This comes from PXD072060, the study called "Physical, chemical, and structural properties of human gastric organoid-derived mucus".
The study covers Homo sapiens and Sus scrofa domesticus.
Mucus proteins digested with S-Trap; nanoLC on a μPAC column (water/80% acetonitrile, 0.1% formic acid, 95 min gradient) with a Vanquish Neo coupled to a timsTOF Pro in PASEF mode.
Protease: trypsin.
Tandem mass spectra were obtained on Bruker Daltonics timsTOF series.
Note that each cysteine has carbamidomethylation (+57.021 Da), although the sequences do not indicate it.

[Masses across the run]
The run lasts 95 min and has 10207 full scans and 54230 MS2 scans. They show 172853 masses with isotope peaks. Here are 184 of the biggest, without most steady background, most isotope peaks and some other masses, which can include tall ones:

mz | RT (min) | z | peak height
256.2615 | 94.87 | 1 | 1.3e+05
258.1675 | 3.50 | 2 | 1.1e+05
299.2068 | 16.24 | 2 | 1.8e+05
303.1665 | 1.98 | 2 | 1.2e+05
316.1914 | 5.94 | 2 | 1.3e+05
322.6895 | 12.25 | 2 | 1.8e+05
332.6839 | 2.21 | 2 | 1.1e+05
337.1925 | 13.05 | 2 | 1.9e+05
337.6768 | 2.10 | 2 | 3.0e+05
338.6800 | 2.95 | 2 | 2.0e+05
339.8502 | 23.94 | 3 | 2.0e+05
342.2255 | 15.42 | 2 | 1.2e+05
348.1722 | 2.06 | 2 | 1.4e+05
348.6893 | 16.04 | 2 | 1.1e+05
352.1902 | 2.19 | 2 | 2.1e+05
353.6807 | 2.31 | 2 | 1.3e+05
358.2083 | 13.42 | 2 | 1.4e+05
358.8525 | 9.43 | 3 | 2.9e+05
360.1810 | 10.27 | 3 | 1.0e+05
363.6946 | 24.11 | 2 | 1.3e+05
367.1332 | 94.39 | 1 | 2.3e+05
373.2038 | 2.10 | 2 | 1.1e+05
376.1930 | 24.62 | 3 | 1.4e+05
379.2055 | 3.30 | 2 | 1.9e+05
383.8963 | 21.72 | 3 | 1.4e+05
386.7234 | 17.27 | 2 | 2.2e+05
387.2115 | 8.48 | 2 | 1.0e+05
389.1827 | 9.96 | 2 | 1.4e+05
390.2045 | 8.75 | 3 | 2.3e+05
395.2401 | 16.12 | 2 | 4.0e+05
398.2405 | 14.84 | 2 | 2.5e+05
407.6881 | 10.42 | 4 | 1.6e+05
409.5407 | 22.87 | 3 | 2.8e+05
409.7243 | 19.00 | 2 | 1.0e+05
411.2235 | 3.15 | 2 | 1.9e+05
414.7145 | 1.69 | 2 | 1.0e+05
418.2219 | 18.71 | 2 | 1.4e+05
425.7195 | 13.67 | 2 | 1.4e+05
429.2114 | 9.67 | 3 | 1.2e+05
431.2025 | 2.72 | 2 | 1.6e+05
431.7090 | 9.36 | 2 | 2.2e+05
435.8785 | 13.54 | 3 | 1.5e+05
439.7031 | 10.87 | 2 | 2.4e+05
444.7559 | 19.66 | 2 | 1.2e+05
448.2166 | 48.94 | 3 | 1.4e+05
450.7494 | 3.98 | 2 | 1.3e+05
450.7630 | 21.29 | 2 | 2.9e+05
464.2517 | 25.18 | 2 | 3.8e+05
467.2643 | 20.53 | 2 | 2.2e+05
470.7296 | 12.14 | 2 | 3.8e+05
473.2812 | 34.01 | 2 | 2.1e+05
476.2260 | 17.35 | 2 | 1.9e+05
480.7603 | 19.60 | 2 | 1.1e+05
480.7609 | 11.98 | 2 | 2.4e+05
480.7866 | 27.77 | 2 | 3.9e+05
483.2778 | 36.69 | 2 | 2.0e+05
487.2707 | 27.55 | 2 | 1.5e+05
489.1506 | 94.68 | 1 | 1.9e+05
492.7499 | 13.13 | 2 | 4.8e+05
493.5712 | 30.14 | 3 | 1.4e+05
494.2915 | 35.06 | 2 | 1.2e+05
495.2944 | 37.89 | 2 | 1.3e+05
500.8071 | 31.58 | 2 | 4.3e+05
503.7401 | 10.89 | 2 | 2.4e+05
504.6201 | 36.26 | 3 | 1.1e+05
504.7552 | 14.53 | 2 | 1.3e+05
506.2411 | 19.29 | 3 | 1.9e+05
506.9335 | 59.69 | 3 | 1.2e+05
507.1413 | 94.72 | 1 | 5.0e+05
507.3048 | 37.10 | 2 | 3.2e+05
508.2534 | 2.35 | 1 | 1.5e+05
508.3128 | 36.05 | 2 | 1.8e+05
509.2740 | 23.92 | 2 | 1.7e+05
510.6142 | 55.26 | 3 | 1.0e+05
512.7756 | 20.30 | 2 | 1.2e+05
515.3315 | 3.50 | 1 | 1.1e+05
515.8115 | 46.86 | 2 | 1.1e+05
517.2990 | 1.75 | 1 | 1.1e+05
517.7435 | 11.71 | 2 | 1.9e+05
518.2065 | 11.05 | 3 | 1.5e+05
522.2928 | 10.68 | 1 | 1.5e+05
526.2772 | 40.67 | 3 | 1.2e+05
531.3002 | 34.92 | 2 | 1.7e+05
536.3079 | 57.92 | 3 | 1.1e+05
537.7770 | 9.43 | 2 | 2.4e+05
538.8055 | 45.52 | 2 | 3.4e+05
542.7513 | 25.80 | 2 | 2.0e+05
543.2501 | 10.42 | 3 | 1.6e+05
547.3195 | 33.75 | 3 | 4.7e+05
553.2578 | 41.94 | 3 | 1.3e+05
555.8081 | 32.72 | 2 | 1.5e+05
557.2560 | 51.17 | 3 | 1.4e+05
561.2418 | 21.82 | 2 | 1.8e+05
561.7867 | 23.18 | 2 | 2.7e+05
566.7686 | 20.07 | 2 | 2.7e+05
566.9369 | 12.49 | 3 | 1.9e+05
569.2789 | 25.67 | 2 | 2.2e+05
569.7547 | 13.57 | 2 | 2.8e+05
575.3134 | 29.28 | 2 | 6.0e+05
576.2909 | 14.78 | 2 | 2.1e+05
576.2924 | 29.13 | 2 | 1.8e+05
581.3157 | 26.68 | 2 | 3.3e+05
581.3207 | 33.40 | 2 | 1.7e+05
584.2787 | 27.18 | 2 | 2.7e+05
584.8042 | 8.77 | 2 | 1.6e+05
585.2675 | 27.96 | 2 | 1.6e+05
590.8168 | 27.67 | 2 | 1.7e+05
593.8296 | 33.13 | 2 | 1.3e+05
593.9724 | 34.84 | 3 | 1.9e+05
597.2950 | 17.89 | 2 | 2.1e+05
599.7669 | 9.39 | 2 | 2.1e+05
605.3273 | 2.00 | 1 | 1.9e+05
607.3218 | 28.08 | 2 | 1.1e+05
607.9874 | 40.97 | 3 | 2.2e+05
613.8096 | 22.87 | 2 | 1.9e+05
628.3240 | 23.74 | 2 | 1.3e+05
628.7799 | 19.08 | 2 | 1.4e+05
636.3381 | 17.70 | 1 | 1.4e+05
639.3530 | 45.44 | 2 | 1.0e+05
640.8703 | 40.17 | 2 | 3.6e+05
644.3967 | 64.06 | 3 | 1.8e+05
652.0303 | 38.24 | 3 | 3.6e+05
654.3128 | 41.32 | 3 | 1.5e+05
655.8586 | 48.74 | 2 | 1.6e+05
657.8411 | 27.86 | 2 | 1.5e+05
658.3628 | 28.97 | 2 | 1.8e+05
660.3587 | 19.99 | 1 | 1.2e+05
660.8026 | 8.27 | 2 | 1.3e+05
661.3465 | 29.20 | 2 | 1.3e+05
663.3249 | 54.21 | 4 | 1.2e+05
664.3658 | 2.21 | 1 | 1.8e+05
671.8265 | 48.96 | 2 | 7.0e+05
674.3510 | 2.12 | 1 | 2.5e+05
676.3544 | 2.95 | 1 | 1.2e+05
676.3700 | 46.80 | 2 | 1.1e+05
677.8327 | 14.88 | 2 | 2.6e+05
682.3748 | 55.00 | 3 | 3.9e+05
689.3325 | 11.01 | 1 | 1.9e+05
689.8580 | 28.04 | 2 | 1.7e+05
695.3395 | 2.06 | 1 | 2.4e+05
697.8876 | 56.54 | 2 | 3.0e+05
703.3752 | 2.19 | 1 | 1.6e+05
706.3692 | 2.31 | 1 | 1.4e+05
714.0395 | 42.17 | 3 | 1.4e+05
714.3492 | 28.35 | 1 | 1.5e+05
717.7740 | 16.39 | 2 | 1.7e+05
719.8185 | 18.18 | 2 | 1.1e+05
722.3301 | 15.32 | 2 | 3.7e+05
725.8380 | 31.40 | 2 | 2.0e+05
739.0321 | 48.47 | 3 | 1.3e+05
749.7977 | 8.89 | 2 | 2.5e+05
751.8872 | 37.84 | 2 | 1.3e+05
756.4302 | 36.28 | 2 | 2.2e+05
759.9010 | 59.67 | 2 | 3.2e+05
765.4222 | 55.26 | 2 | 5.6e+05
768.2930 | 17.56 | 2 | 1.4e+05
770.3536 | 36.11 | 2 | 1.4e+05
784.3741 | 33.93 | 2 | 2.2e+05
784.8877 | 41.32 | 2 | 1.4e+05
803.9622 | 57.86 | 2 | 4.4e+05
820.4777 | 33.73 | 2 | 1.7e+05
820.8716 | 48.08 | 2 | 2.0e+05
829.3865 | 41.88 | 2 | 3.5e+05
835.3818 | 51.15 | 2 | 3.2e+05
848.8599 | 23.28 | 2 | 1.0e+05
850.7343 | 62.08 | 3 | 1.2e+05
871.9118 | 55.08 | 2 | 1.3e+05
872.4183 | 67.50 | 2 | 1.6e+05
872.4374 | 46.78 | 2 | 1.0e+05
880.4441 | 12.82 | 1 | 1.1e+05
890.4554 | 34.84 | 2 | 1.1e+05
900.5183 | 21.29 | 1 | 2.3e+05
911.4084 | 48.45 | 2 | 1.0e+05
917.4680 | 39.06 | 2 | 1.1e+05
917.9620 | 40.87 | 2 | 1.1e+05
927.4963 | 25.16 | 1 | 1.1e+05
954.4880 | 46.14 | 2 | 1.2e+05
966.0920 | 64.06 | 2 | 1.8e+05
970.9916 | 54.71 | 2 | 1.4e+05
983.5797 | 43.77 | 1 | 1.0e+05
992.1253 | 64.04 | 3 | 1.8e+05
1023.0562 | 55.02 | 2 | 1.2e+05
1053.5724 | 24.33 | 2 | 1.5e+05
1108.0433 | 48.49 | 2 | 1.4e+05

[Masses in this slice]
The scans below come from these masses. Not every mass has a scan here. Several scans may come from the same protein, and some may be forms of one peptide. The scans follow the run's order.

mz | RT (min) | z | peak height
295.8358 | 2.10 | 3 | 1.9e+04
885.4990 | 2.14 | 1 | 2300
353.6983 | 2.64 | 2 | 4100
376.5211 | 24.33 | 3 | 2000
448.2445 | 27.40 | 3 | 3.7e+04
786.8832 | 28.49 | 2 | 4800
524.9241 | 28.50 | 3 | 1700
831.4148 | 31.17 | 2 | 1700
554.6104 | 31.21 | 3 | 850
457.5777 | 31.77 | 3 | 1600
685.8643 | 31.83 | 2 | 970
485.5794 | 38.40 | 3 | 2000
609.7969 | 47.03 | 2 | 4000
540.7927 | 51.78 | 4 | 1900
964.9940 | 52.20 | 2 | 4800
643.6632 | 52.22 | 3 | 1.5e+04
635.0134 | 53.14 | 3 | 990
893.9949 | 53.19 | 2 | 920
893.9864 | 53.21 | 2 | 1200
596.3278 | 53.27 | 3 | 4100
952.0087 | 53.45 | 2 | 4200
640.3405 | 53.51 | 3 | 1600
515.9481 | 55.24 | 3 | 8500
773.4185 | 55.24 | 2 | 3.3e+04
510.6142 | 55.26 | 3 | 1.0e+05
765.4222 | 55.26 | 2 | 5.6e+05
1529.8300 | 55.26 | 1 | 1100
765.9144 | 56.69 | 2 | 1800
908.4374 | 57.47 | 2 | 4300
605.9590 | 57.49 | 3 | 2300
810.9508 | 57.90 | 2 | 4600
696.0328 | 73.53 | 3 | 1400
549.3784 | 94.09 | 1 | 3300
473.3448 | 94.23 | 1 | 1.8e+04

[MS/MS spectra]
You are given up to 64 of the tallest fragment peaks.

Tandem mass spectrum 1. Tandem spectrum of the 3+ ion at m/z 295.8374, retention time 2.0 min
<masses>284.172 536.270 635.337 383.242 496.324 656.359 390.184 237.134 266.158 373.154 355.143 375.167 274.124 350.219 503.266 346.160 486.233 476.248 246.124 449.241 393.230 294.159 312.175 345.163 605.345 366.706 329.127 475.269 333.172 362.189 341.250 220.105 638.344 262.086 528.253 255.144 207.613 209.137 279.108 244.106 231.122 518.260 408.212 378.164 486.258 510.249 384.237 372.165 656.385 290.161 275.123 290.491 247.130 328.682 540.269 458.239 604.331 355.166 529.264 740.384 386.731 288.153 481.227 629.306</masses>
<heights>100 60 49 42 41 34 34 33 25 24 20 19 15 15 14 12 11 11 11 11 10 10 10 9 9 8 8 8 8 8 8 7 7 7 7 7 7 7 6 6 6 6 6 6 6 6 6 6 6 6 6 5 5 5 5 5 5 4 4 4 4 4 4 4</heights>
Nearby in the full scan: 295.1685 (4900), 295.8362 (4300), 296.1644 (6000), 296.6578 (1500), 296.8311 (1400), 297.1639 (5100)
Candidate sequences:
1. KTCIVHK: 95%
Protein: Gastrokine-1 (GKN1, Q9NS71)
Fragment matches: 284.17 [y2] | 383.24 [y3] | 496.32 [y4] | 656.36 [y5] | 328.68 [y5²⁺] | 390.18 [b3] | 503.27 [b4] | 740.38 [y6-NH3] | 373.15 [b3-NH3] | 362.19 [a3] | 475.27 [a4] | 290.16 [p-NH3³⁺] | 350.22 [internal IVH] | 510.25 [internal CIVH]

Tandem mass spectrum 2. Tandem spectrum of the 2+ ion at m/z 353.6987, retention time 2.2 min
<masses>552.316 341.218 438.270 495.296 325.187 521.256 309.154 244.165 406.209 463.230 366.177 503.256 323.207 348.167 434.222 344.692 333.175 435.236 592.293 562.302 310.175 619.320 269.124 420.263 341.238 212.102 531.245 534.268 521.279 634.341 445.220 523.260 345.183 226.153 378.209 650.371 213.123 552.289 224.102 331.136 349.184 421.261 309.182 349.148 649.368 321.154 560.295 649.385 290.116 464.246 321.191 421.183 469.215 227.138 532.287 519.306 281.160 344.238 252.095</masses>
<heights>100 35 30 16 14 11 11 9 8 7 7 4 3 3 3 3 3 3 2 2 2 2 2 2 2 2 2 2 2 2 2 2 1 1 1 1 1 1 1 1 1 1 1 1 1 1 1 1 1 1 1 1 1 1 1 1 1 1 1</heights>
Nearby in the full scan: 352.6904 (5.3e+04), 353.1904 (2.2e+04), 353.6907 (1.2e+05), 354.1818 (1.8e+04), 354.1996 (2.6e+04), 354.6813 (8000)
Candidate sequences:
1. GPGGPPPK: 99%
Protein: Gastrokine-1 (GKN1, Q9NS71)
Fragment matches: 244.17 [y2] | 341.22 [y3] | 438.27 [y4] | 495.30 [y5] | 552.32 [y6] | 649.37 [y7] | 325.19 [y7²⁺] | 212.10 [b3] | 269.12 [b4] | 366.18 [b5] | 463.23 [b6] | 226.15 [y2-H2O] | 227.14 [y2-NH3] | 323.21 [y3-H2O] | 420.26 [y4-H2O] | 348.17 [b5-H2O] | 445.22 [b6-H2O] | 435.24 [a6] | 344.69 [p-H2O²⁺] | 345.18 [p-NH3²⁺] | 309.15 [internal PGGP] | 349.18 [internal GPPP] | 406.21 [internal PGGPP]

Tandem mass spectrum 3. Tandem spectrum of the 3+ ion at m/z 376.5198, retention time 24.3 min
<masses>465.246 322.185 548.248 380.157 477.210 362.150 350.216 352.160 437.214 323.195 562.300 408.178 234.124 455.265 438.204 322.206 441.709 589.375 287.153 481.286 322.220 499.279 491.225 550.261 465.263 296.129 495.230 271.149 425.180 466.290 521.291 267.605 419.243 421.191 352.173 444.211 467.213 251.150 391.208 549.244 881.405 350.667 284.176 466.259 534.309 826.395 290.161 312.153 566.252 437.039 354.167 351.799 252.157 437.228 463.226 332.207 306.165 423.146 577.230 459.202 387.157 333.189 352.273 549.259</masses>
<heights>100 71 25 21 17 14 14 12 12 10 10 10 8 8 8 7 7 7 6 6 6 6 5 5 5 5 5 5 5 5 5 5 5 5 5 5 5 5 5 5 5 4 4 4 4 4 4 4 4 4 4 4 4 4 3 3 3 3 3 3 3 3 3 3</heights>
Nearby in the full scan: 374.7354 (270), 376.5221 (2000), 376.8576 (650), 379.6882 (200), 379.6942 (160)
Candidate sequences:
1. LHVDNASESR: 85%
Protein: Guanylate cyclase (A0A8D1U9G8, Sus scrofa)
Fragment matches: 549.26 [y5] | 251.15 [b2] | 350.22 [b3] | 465.25 [b4] | 332.21 [b3-H2O] | 322.22 [a3] | 352.16 [internal HVD]

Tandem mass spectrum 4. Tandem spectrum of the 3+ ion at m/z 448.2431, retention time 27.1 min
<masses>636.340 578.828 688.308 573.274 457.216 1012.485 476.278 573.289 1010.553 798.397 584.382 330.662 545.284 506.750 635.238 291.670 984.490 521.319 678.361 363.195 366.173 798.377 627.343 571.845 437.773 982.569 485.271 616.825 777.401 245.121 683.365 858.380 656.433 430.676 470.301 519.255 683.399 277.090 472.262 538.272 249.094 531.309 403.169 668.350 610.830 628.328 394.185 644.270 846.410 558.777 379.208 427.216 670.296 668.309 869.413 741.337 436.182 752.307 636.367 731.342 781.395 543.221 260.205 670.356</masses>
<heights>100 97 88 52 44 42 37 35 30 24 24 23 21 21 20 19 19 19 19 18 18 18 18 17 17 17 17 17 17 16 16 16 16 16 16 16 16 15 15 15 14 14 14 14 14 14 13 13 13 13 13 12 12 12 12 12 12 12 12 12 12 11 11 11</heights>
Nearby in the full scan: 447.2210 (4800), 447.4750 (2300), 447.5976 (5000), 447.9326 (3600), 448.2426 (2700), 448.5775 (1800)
Candidate sequences: none found

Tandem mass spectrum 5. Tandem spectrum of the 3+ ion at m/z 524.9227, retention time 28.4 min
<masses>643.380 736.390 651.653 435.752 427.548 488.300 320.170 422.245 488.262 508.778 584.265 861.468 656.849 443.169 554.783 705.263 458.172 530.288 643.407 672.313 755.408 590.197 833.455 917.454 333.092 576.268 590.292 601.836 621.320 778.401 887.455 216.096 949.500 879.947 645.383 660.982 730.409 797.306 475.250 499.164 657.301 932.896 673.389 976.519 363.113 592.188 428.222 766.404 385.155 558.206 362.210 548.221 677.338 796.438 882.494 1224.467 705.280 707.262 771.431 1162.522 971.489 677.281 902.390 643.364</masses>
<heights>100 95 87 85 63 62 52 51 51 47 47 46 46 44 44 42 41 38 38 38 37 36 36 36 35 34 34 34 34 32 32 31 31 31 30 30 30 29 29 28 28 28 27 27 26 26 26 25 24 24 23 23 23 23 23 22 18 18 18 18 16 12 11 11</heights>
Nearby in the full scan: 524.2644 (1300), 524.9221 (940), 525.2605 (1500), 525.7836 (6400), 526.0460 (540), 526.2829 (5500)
Candidate sequences:
1. MADCGGLPQISQPAK: 90%
Protein: Protein NDRG1 (NDRG1, Q92597)
Fragment matches: 530.29 [y5] | 643.38 [y6] | 771.43 [y7] | 592.19 [b6] | 705.26 [b7]

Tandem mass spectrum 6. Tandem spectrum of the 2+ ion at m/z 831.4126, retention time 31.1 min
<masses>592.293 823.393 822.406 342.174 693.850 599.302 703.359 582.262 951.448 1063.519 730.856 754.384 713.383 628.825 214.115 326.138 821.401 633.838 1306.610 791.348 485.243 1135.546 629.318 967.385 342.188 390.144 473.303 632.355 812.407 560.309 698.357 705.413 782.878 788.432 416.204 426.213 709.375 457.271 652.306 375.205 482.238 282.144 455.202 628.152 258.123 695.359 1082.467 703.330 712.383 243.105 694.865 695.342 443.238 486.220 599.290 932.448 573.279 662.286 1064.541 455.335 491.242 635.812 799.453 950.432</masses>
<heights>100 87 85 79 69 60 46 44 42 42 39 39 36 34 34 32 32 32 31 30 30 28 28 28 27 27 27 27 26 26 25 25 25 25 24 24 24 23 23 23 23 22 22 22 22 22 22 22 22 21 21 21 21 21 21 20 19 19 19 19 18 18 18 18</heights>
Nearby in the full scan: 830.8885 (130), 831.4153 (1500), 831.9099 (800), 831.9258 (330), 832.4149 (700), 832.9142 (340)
Candidate sequences:
1. AWVNQLETQTGEASK: 90%
Protein: Ras GTPase-activating-like protein IQGAP2 (IQGAP2, Q13576)
Fragment matches: 491.24 [y5] | 592.29 [y6] | 821.40 [y8] | 950.43 [y9] | 1063.52 [y10] | 258.12 [b2] | 599.29 [b5] | 712.38 [b6] | 703.33 [y7-NH3] | 693.85 [y13-H2O²⁺] | 582.26 [b5-NH3] | 695.36 [b6-NH3] | 822.41 [p-H2O²⁺] | 342.17 [internal VNQ]

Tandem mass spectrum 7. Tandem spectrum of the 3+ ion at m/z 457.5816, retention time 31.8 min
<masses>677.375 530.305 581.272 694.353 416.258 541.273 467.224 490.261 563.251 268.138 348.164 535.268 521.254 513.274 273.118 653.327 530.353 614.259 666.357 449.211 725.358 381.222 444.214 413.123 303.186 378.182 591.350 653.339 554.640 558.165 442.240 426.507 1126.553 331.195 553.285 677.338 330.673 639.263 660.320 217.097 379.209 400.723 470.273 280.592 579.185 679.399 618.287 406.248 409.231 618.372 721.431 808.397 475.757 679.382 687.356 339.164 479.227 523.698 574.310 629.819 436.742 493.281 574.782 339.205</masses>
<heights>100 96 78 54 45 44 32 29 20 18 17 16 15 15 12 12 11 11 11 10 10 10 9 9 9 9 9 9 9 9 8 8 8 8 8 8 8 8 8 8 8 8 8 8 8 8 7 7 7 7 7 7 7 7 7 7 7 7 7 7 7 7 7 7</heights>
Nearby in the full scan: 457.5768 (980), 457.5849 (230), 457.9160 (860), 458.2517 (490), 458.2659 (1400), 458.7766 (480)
Candidate sequences:
1. HVETNLFNIQR: 99%
Protein: Villin-like protein (VILL, O15195)
Fragment matches: 416.26 [y3] | 530.31 [y4] | 677.38 [y5] | 467.22 [b4] | 581.27 [b5] | 694.35 [b6] | 513.27 [y4-NH3] | 330.67 [y5-NH3²⁺] | 348.16 [b3-H2O] | 449.21 [b4-H2O] | 563.25 [b5-H2O] | 339.16 [b6-NH3²⁺] | 666.36 [a6]

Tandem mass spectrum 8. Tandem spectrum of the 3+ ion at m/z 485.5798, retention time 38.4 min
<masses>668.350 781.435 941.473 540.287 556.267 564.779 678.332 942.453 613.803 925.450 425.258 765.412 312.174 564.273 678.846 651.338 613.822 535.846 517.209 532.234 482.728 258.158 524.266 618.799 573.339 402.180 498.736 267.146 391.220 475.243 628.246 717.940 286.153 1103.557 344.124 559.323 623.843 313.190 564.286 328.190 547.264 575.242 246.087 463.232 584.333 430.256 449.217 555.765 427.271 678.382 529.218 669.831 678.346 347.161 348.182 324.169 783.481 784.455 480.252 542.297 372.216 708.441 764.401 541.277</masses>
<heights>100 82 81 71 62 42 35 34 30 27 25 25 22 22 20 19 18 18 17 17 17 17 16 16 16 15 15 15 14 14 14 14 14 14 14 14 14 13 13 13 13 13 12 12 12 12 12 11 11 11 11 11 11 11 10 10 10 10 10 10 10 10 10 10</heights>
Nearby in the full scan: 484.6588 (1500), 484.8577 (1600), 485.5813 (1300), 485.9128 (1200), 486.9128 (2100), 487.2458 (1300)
Candidate sequences:
1. VEVWCIQDLHR: 99%
Protein: Villin-like protein (VILL, O15195)
Fragment matches: 312.17 [y2] | 425.26 [y3] | 540.29 [y4] | 668.35 [y5] | 781.44 [y6] | 391.22 [y6²⁺] | 941.47 [y7] | 564.27 [y8²⁺] | 613.80 [y9²⁺] | 678.33 [y10²⁺] | 328.19 [b3] | 764.40 [y6-NH3] | 555.77 [y8-NH3²⁺] | 402.18 [internal CIQ] | 517.21 [internal CIQD]

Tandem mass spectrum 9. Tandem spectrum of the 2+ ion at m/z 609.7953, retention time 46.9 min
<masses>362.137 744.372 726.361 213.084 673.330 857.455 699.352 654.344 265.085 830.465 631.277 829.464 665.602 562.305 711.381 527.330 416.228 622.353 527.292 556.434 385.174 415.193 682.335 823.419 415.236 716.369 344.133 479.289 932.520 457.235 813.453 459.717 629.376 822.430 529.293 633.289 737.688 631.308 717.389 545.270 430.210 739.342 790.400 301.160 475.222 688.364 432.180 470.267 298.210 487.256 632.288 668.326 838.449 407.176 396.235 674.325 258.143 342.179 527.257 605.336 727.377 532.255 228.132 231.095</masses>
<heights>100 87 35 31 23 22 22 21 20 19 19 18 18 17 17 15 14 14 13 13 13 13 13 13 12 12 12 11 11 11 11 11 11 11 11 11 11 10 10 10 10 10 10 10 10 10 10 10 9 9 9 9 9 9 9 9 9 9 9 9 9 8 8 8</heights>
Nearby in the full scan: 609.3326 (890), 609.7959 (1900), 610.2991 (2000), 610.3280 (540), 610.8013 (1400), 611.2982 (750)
Candidate sequences:
1. ISGWTQALPDM: 99%
Protein: Protein NDRG1 (NDRG1, Q92597)
Fragment matches: 265.09 [y2] | 362.14 [y3] | 475.22 [y4] | 674.33 [y6] | 258.14 [b3] | 545.27 [b5] | 673.33 [b6] | 744.37 [b7] | 857.46 [b8] | 344.13 [y3-H2O] | 527.26 [b5-H2O] | 726.36 [b7-H2O] | 716.37 [a7]

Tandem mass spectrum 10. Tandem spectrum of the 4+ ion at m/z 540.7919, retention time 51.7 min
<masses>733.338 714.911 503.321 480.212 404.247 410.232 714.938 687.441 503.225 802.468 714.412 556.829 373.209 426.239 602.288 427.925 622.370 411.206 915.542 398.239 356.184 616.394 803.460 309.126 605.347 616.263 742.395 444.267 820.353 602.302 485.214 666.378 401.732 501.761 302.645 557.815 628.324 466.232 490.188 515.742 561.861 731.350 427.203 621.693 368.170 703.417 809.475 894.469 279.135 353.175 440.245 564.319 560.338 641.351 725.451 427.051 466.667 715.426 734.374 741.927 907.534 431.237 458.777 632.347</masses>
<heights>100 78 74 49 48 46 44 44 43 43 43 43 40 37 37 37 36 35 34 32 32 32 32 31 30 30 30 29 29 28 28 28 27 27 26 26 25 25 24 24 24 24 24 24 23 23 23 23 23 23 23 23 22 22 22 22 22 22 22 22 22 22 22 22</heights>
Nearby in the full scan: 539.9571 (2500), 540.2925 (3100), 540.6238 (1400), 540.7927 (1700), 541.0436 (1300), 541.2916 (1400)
Candidate sequences:
1. MNKEVMPSIQSLDALVKEK: 99%
Protein: Gastrokine-1 (GKN1, Q9NS71)
Fragment matches: 404.25 [y3] | 503.32 [y4] | 616.39 [y5] | 687.44 [y6] | 802.47 [y7] | 401.73 [y7²⁺] | 915.54 [y8] | 622.37 [y11²⁺] | 714.41 [y13²⁺] | 503.23 [b4] | 602.30 [b5] | 733.34 [b6] | 556.83 [y10-H2O²⁺] | 485.21 [b4-H2O]

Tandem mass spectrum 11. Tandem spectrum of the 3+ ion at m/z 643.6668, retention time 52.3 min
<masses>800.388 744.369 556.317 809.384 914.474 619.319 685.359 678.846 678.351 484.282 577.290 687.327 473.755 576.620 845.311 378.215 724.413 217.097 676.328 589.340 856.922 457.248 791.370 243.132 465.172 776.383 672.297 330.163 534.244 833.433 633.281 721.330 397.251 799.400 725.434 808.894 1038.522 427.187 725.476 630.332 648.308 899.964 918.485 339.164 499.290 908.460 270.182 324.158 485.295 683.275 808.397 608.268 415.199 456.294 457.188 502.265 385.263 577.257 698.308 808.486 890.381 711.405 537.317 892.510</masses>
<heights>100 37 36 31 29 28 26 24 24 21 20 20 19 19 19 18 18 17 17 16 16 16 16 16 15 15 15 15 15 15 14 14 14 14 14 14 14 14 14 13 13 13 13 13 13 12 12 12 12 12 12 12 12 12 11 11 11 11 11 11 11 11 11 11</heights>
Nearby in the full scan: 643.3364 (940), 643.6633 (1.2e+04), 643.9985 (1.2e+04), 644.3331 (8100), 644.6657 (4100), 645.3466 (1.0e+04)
Candidate sequences:
1. VVAVGYINEAIDEGNPLR: 90%
Protein: Ras GTPase-activating-like protein IQGAP2 (IQGAP2, Q13576)
Fragment matches: 385.26 [y3] | 499.29 [y4] | 556.32 [y5] | 685.36 [y6] | 800.39 [y7] | 457.25 [y8²⁺] | 270.18 [b3] | 589.34 [b6] | 856.92 [y16-H2O²⁺]

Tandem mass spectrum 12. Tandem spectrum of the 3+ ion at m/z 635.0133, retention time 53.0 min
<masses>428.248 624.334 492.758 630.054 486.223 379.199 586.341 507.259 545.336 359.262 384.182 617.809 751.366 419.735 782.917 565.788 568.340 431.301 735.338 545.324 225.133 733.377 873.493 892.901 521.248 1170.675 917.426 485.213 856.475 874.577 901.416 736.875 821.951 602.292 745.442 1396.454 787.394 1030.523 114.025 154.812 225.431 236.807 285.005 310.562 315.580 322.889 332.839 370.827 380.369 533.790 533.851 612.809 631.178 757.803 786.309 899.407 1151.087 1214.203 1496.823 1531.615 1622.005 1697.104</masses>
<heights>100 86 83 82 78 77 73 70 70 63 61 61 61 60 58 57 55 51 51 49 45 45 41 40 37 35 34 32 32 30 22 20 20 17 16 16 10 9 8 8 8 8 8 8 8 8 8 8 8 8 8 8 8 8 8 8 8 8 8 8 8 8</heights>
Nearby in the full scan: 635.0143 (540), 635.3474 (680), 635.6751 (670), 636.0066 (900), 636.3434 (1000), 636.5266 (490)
Candidate sequences:
1. MNKEVMPSIQSLDALVK: 90%
Protein: Gastrokine-1 (GKN1, Q9NS71)
Fragment matches: 359.26 [y3] | 545.32 [y5] | 745.44 [y7] | 873.49 [y8] | 1170.68 [y11] | 602.29 [b5] | 917.43 [b8] | 1030.52 [b9] | 856.48 [y8-NH3] | 428.25 [y8-H2O²⁺] | 485.21 [b4-H2O] | 899.41 [b8-H2O]

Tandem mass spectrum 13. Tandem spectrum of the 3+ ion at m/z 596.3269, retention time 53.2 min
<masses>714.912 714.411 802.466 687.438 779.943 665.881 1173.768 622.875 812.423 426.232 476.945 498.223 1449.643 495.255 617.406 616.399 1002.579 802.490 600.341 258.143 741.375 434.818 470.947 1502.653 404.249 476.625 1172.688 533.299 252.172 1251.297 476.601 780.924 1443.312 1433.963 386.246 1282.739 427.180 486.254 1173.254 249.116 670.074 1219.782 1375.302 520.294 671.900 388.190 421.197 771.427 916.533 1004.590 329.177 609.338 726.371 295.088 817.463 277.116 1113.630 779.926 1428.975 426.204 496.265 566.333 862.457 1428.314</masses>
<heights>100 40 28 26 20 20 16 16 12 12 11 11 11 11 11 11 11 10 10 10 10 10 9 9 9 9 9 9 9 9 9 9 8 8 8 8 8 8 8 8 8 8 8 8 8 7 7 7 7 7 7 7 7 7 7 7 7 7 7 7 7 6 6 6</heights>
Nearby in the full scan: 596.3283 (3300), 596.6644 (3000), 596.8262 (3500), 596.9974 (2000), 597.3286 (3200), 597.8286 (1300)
Relative to scan 10, the neutral mass is about 373.18 Da lighter. The peaks in common include that scan's y3, y5, y6, y7 and y13²⁺.
Candidate sequences:
1. EVMPSIQSLDALVKEK: 99%
Protein: Gastrokine-1 (GKN1, Q9NS71)
Fragment matches: 404.25 [y3] | 616.40 [y5] | 687.44 [y6] | 802.47 [y7] | 1002.58 [y9] | 665.88 [y12²⁺] | 714.41 [y13²⁺] | 779.93 [y14²⁺] | 258.14 [y2-H2O] | 812.42 [b15-NH3²⁺] | 426.23 [internal PSIQ]

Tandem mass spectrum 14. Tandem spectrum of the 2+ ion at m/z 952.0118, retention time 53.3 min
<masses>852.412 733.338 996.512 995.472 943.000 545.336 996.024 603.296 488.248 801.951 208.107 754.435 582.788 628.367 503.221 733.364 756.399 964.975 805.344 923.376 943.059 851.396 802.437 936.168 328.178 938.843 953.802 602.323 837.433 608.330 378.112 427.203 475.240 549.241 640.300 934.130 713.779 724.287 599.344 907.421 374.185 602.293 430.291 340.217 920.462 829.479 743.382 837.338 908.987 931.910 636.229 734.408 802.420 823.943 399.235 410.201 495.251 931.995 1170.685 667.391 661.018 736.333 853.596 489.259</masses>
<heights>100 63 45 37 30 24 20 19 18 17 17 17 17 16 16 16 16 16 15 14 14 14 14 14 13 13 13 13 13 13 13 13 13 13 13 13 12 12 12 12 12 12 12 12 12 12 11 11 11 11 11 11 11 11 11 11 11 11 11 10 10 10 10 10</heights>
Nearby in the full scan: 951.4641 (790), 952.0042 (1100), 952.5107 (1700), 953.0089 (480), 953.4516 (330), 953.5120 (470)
Same neutral mass as scan 12, at another charge and at about the same time. The peaks in common include that scan's b5, y5 and y11.
Candidate sequences:
1. MNKEVMPSIQSLDALVK: 90%
Protein: Gastrokine-1 (GKN1, Q9NS71)
Fragment matches: 545.34 [y5] | 1170.69 [y11] | 829.48 [y15²⁺] | 374.19 [b3] | 503.22 [b4] | 602.29 [b5] | 733.34 [b6] | 756.40 [y14-H2O²⁺] | 943.00 [p-H2O²⁺]

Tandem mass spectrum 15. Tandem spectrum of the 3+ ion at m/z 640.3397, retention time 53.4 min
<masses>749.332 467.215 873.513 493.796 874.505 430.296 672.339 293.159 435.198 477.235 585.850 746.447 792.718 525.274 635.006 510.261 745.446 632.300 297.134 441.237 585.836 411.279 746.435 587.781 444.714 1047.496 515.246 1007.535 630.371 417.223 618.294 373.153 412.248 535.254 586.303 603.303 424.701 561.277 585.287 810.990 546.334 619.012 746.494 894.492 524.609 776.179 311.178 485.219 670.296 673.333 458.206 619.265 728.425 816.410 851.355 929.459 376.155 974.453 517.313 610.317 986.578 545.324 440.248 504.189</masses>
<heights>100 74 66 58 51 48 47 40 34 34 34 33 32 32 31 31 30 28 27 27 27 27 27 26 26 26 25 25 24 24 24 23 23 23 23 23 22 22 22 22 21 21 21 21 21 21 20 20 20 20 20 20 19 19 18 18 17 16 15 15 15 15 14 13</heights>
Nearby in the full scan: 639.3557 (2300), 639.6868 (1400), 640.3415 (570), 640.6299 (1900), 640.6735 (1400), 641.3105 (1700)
Compared with scan 12, the neutral mass is about 15.98 Da heavier. The peaks in common include that scan's y5, y7 and y8.
Candidate sequences:
1. M(+15.99)NKEVMPSIQSLDALVK: 70%
2. MNKEVM(+15.99)PSIQSLDALVK: 20%
Protein: Gastrokine-1 (GKN1, Q9NS71)
Fragment matches under the best match: 430.30 [y4] | 545.32 [y5] | 745.45 [y7] | 873.51 [y8] | 986.58 [y9] | 493.80 [y9²⁺] | 585.84 [y11²⁺] | 618.29 [b5] | 749.33 [b6] | 467.22 [b8²⁺] | 587.78 [b10²⁺] | 728.43 [y7-NH3] | 373.15 [b3-NH3] | 458.21 [b8-H2O²⁺] | 515.25 [b9-NH3²⁺]

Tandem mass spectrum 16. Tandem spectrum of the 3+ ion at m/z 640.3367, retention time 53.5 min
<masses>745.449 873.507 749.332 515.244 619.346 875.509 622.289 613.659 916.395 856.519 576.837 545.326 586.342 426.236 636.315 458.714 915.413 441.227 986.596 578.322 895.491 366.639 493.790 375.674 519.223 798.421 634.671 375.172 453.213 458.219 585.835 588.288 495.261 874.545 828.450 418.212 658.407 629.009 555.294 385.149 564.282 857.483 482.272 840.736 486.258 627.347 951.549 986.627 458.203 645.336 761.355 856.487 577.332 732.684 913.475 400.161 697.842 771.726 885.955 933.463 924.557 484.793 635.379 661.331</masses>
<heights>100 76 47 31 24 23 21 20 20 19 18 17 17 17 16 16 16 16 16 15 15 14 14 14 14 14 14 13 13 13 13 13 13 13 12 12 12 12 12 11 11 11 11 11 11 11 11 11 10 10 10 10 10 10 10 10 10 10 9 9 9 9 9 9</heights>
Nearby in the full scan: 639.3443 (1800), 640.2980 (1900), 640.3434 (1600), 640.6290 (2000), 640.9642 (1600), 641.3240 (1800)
Relative to scan 12, this peptide measures about 15.97 Da heavier. Recurring here: scan 12's y5, y7 and y8.
Candidate sequences:
1. M(+15.99)NKEVMPSIQSLDALVK: 55%
2. MNKEVM(+15.99)PSIQSLDALVK: 35%
Protein: Gastrokine-1 (GKN1, Q9NS71)
Fragment matches under the best match: 545.33 [y5] | 658.41 [y6] | 745.45 [y7] | 873.51 [y8] | 986.60 [y9] | 493.79 [y9²⁺] | 585.84 [y11²⁺] | 519.22 [b4] | 749.33 [b6] | 375.17 [b6²⁺] | 856.49 [y8-NH3] | 484.79 [y9-H2O²⁺] | 576.84 [y11-H2O²⁺] | 577.33 [y11-NH3²⁺] | 915.41 [b8-H2O] | 916.40 [b8-NH3] | 458.20 [b8-H2O²⁺] | 515.24 [b9-NH3²⁺] | 622.29 [b11-H2O²⁺] | 634.67 [p-NH3³⁺] | 426.24 [internal PSIQ] | 857.48 [y8-NH3 13C]

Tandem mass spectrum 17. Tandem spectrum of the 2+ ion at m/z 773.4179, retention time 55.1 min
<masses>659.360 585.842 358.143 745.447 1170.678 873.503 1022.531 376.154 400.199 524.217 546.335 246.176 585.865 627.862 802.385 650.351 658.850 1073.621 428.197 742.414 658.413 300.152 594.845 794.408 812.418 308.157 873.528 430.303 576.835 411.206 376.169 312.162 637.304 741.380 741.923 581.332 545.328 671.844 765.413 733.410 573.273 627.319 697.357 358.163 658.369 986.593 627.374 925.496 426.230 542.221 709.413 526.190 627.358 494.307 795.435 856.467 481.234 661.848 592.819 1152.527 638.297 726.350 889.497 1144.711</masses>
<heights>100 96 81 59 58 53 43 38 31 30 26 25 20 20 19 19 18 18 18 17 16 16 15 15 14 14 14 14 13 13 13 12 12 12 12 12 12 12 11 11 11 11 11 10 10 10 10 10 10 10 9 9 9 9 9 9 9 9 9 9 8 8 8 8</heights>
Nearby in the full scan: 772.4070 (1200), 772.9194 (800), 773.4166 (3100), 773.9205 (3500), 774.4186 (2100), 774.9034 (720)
Relative to scan 14, the neutral mass is about 357.19 Da lighter. Shared peaks include scan 14's y5 and y11. Moved by the same mass: scan 14's b6 to 376.15 (b3 here).
Candidate sequences:
1. EVM(+15.99)PSIQSLDALVK: 99%
Protein: Gastrokine-1 (GKN1, Q9NS71)
Fragment matches: 430.30 [y4] | 545.33 [y5] | 658.41 [y6] | 745.45 [y7] | 873.50 [y8] | 986.59 [y9] | 1073.62 [y10] | 1170.68 [y11] | 585.84 [y11²⁺] | 659.36 [y12²⁺] | 376.15 [b3] | 576.84 [y11-H2O²⁺] | 627.36 [y12-CH4SO²⁺] | 650.35 [y12-H2O²⁺] | 358.14 [b3-H2O]

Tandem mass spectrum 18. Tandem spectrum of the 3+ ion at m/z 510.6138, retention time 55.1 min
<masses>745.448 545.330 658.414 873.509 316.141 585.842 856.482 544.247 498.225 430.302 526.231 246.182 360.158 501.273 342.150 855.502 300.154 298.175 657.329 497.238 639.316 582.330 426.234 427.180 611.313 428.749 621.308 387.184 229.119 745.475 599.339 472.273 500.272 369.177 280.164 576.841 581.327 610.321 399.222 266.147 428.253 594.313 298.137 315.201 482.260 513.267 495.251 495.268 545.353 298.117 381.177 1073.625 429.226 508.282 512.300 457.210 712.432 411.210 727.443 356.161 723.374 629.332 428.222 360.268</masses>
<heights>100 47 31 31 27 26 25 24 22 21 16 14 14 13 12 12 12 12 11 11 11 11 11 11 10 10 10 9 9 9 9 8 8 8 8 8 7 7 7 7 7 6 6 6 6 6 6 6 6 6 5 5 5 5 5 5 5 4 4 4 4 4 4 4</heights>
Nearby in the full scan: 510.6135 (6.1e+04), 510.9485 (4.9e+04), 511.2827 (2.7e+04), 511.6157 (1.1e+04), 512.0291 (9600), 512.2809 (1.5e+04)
Relative to scan 17, the neutral mass is about 16.00 Da lighter. Recurring here: that scan's y4, y5, y6, y7, y8, y10 and y11²⁺. Moved by the same mass: that scan's b3 to 360.16.
Candidate sequences:
1. EVMPSIQSLDALVK: 99%
Protein: Gastrokine-1 (GKN1, Q9NS71)
Fragment matches: 246.18 [y2] | 430.30 [y4] | 545.33 [y5] | 658.41 [y6] | 745.45 [y7] | 873.51 [y8] | 1073.63 [y10] | 585.84 [y11²⁺] | 229.12 [b2] | 360.16 [b3] | 457.21 [b4] | 544.25 [b5] | 657.33 [b6] | 727.44 [y7-H2O] | 855.50 [y8-H2O] | 856.48 [y8-NH3] | 428.25 [y8-H2O²⁺] | 428.75 [y8-NH3²⁺] | 576.84 [y11-H2O²⁺] | 342.15 [b3-H2O] | 526.23 [b5-H2O] | 639.32 [b6-H2O] | 629.33 [a6] | 280.16 [internal PSI-H2O] | 298.18 [internal PSI] | 300.15 [internal LDA] | 399.22 [internal DALV] | 426.23 [internal PSIQ] | 513.27 [internal PSIQS]

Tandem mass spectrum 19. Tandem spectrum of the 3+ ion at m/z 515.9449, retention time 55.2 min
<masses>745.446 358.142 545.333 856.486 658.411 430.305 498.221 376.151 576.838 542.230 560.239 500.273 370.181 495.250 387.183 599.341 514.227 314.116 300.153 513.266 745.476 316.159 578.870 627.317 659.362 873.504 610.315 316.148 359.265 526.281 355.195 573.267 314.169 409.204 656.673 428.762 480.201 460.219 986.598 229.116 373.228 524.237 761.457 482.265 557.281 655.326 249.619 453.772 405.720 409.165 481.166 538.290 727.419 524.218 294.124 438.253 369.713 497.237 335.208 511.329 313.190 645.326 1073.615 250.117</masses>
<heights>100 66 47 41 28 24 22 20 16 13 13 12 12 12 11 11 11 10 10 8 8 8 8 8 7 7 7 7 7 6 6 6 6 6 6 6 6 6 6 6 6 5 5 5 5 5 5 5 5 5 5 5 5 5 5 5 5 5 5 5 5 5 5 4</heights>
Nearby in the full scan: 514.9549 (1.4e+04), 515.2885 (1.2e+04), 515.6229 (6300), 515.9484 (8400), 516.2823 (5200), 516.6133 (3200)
The same neutral mass as scan 17, in a different charge state and at about the same time. Recurring here: that scan's y4, y5, y6, y7, y8, y9, y10 and y12²⁺.
Candidate sequences:
1. EVM(+15.99)PSIQSLDALVK: 99%
Protein: Gastrokine-1 (GKN1, Q9NS71)
Fragment matches: 359.27 [y3] | 430.31 [y4] | 545.33 [y5] | 658.41 [y6] | 745.45 [y7] | 373.23 [y7²⁺] | 873.50 [y8] | 986.60 [y9] | 1073.62 [y10] | 659.36 [y12²⁺] | 229.12 [b2] | 376.15 [b3] | 560.24 [b5] | 856.49 [y8-NH3] | 576.84 [y11-H2O²⁺] | 358.14 [b3-H2O] | 542.23 [b5-H2O] | 300.15 [internal LDA] | 513.27 [internal PSIQS]

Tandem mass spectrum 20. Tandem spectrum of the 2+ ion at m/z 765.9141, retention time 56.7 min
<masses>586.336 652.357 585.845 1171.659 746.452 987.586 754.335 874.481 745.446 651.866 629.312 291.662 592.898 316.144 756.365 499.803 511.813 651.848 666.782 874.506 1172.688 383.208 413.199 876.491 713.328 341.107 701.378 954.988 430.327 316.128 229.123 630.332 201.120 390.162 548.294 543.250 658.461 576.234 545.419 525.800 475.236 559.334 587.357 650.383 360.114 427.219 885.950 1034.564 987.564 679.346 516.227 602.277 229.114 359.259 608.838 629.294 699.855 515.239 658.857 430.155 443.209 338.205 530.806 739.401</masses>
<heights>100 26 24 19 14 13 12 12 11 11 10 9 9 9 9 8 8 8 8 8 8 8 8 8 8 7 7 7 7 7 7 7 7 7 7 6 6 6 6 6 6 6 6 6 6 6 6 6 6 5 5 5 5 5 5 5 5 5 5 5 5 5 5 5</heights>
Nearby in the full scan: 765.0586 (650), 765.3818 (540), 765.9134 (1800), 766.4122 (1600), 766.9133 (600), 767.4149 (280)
Relative to scan 18, this peptide measures about 0.99 Da heavier. The peaks in common include that scan's b2 and y7. Shifted by that mass, divided by the ion's charge: that scan's y11²⁺ to 586.34.
Candidate sequences:
1. EVMPSIQ(+0.98)SLDALVK: 98%
Protein: Gastrokine-1 (GKN1, Q9NS71)
Fragment matches: 359.26 [y3] | 745.45 [y7] | 874.48 [y8] | 987.56 [y9] | 1171.66 [y11] | 586.34 [y11²⁺] | 651.85 [y12²⁺] | 701.38 [y13²⁺] | 229.11 [b2] | 201.12 [a2] | 316.13 [internal MPS]

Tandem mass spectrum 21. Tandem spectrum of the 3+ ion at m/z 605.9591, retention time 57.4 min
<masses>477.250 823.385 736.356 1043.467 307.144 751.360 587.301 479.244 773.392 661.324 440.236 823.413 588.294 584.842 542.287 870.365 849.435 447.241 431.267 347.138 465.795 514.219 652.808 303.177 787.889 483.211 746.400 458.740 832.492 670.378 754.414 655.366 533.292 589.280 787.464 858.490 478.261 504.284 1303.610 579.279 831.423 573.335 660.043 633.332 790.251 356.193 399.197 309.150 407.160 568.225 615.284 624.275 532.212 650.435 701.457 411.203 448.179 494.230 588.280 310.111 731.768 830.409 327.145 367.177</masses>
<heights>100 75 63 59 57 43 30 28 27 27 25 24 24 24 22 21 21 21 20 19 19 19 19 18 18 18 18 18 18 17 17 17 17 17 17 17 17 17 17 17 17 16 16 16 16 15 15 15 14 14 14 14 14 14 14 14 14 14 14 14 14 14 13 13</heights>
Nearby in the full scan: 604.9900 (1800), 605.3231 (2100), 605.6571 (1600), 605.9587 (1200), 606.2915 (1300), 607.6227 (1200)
Candidate sequences:
1. GWAPTFLGYSMQGLCK: 99%
Protein: Solute carrier family 25 member 3 (SLC25A3, Q00325)
Fragment matches: 307.14 [y2] | 477.25 [y4] | 736.36 [y6] | 823.39 [y7] | 1043.47 [y9] | 1303.61 [y11] | 751.36 [y13²⁺] | 773.39 [b7] | 830.41 [b8] | 588.28 [y5-NH3] | 347.14 [internal SMQ]

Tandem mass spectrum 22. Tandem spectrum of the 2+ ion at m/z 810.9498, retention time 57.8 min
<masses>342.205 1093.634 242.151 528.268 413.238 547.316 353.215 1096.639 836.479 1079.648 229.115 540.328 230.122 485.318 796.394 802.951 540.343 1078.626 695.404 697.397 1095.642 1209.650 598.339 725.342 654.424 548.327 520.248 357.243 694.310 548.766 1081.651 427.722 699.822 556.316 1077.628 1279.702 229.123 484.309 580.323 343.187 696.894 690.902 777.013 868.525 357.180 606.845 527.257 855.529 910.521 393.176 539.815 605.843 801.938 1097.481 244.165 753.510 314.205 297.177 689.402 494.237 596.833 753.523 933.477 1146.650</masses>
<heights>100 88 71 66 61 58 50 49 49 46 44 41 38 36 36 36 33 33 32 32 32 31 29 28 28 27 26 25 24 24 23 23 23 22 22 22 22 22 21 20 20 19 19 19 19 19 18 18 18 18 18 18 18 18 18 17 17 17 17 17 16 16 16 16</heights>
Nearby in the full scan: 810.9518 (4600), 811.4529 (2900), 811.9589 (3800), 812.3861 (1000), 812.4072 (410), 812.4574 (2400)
Candidate sequences: unassigned

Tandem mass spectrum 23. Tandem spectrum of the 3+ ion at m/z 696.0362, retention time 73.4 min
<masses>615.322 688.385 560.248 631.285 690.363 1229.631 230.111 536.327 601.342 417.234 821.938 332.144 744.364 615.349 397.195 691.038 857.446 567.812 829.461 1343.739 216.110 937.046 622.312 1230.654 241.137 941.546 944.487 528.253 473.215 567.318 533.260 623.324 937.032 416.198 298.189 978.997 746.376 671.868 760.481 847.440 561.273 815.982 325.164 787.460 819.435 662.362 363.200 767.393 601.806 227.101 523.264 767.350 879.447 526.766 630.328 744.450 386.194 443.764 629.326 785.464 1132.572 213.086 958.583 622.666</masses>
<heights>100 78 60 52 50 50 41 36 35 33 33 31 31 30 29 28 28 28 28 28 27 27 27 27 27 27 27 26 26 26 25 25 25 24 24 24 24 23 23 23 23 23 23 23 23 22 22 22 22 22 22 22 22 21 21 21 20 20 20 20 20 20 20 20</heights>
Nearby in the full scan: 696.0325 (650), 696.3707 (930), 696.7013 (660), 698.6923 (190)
Against scan 9, the neutral mass is about 867.51 Da heavier. Recurring here: that scan's b7 and b8. Shifted by that mass: that scan's y2 to 1132.57 (y10 here), y3 to 1229.63 (y11 here).
Candidate sequences:
1. ISGWTQALPDMVVSHLFGK: 90%
Protein: Protein NDRG1 (NDRG1, Q92597)
Fragment matches: 601.34 [y5] | 688.39 [y6] | 787.46 [y7] | 443.76 [y8²⁺] | 1132.57 [y10] | 1229.63 [y11] | 615.32 [y11²⁺] | 671.87 [y12²⁺] | 821.94 [y15²⁺] | 629.33 [y17³⁺] | 744.36 [b7] | 857.45 [b8] | 829.46 [a8] | 690.36 [p-NH3³⁺] | 473.22 [internal GWTQ]

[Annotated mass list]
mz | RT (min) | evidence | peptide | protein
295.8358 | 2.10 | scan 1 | KTCIVHK | GKN1
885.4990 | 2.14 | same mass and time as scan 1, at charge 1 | KTCIVHK | GKN1
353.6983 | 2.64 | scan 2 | GPGGPPPK | GKN1
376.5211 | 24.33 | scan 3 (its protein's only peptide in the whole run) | LHVDNASESR | Guanylate cyclase (A0A8D1U9G8) (rests on one peptide)
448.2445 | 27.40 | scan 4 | unknown | -
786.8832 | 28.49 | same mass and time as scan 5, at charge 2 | MADCGGLPQISQPAK | NDRG1
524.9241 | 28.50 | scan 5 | MADCGGLPQISQPAK | NDRG1
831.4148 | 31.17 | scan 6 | AWVNQLETQTGEASK | IQGAP2
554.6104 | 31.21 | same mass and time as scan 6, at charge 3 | AWVNQLETQTGEASK | IQGAP2
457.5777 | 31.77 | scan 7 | HVETNLFNIQR | VILL
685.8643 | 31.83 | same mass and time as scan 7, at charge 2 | HVETNLFNIQR | VILL
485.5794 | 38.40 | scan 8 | VEVWCIQDLHR | VILL
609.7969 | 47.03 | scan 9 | ISGWTQALPDM | NDRG1
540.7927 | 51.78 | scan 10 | MNKEVMPSIQSLDALVKEK | GKN1
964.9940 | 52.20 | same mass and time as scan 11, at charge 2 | VVAVGYINEAIDEGNPLR | IQGAP2
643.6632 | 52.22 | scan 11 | VVAVGYINEAIDEGNPLR | IQGAP2
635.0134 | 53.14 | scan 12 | MNKEVMPSIQSLDALVK | GKN1
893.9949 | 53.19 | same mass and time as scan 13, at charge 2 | EVMPSIQSLDALVKEK | GKN1
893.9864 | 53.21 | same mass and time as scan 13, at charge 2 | EVMPSIQSLDALVKEK | GKN1
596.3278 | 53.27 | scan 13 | EVMPSIQSLDALVKEK | GKN1
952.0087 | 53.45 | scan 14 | MNKEVMPSIQSLDALVK | GKN1
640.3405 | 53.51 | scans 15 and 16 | M(+15.99)NKEVMPSIQSLDALVK (site uncertain) | GKN1
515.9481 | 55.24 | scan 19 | EVM(+15.99)PSIQSLDALVK | GKN1
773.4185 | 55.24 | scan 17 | EVM(+15.99)PSIQSLDALVK | GKN1
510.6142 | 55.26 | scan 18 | EVMPSIQSLDALVK | GKN1
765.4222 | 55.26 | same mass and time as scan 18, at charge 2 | EVMPSIQSLDALVK | GKN1
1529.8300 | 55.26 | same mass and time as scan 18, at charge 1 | EVMPSIQSLDALVK | GKN1
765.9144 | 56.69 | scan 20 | EVMPSIQ(+0.98)SLDALVK | GKN1
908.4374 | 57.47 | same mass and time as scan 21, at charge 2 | GWAPTFLGYSMQGLCK | SLC25A3
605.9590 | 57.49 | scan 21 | GWAPTFLGYSMQGLCK | SLC25A3
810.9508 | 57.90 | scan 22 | unknown | -
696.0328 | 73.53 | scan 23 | ISGWTQALPDMVVSHLFGK | NDRG1
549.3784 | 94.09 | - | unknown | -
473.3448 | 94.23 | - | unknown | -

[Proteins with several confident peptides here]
- Scans 1, 2, 10, 12, 13, 14, 15, 16, 17, 18, 19 and 20: 6 peptides of Gastrokine-1 (GKN1, Q9NS71). These scans cover residues 79-104 and 110-117 of its 185 residues.
- Scans 5, 9 and 23: 3 peptides of Protein NDRG1 (NDRG1, Q92597). These scans cover residues 180-198 and 286-300 of its 394 residues.
- Scans 6 and 11: 2 peptides of Ras GTPase-activating-like protein IQGAP2 (IQGAP2, Q13576). These scans cover residues 454-471 and 1010-1024 of its 1575 residues.
- Scans 7 and 8: 2 peptides of Villin-like protein (VILL, O15195). These scans cover residues 126-136 and 393-403 of its 856 residues.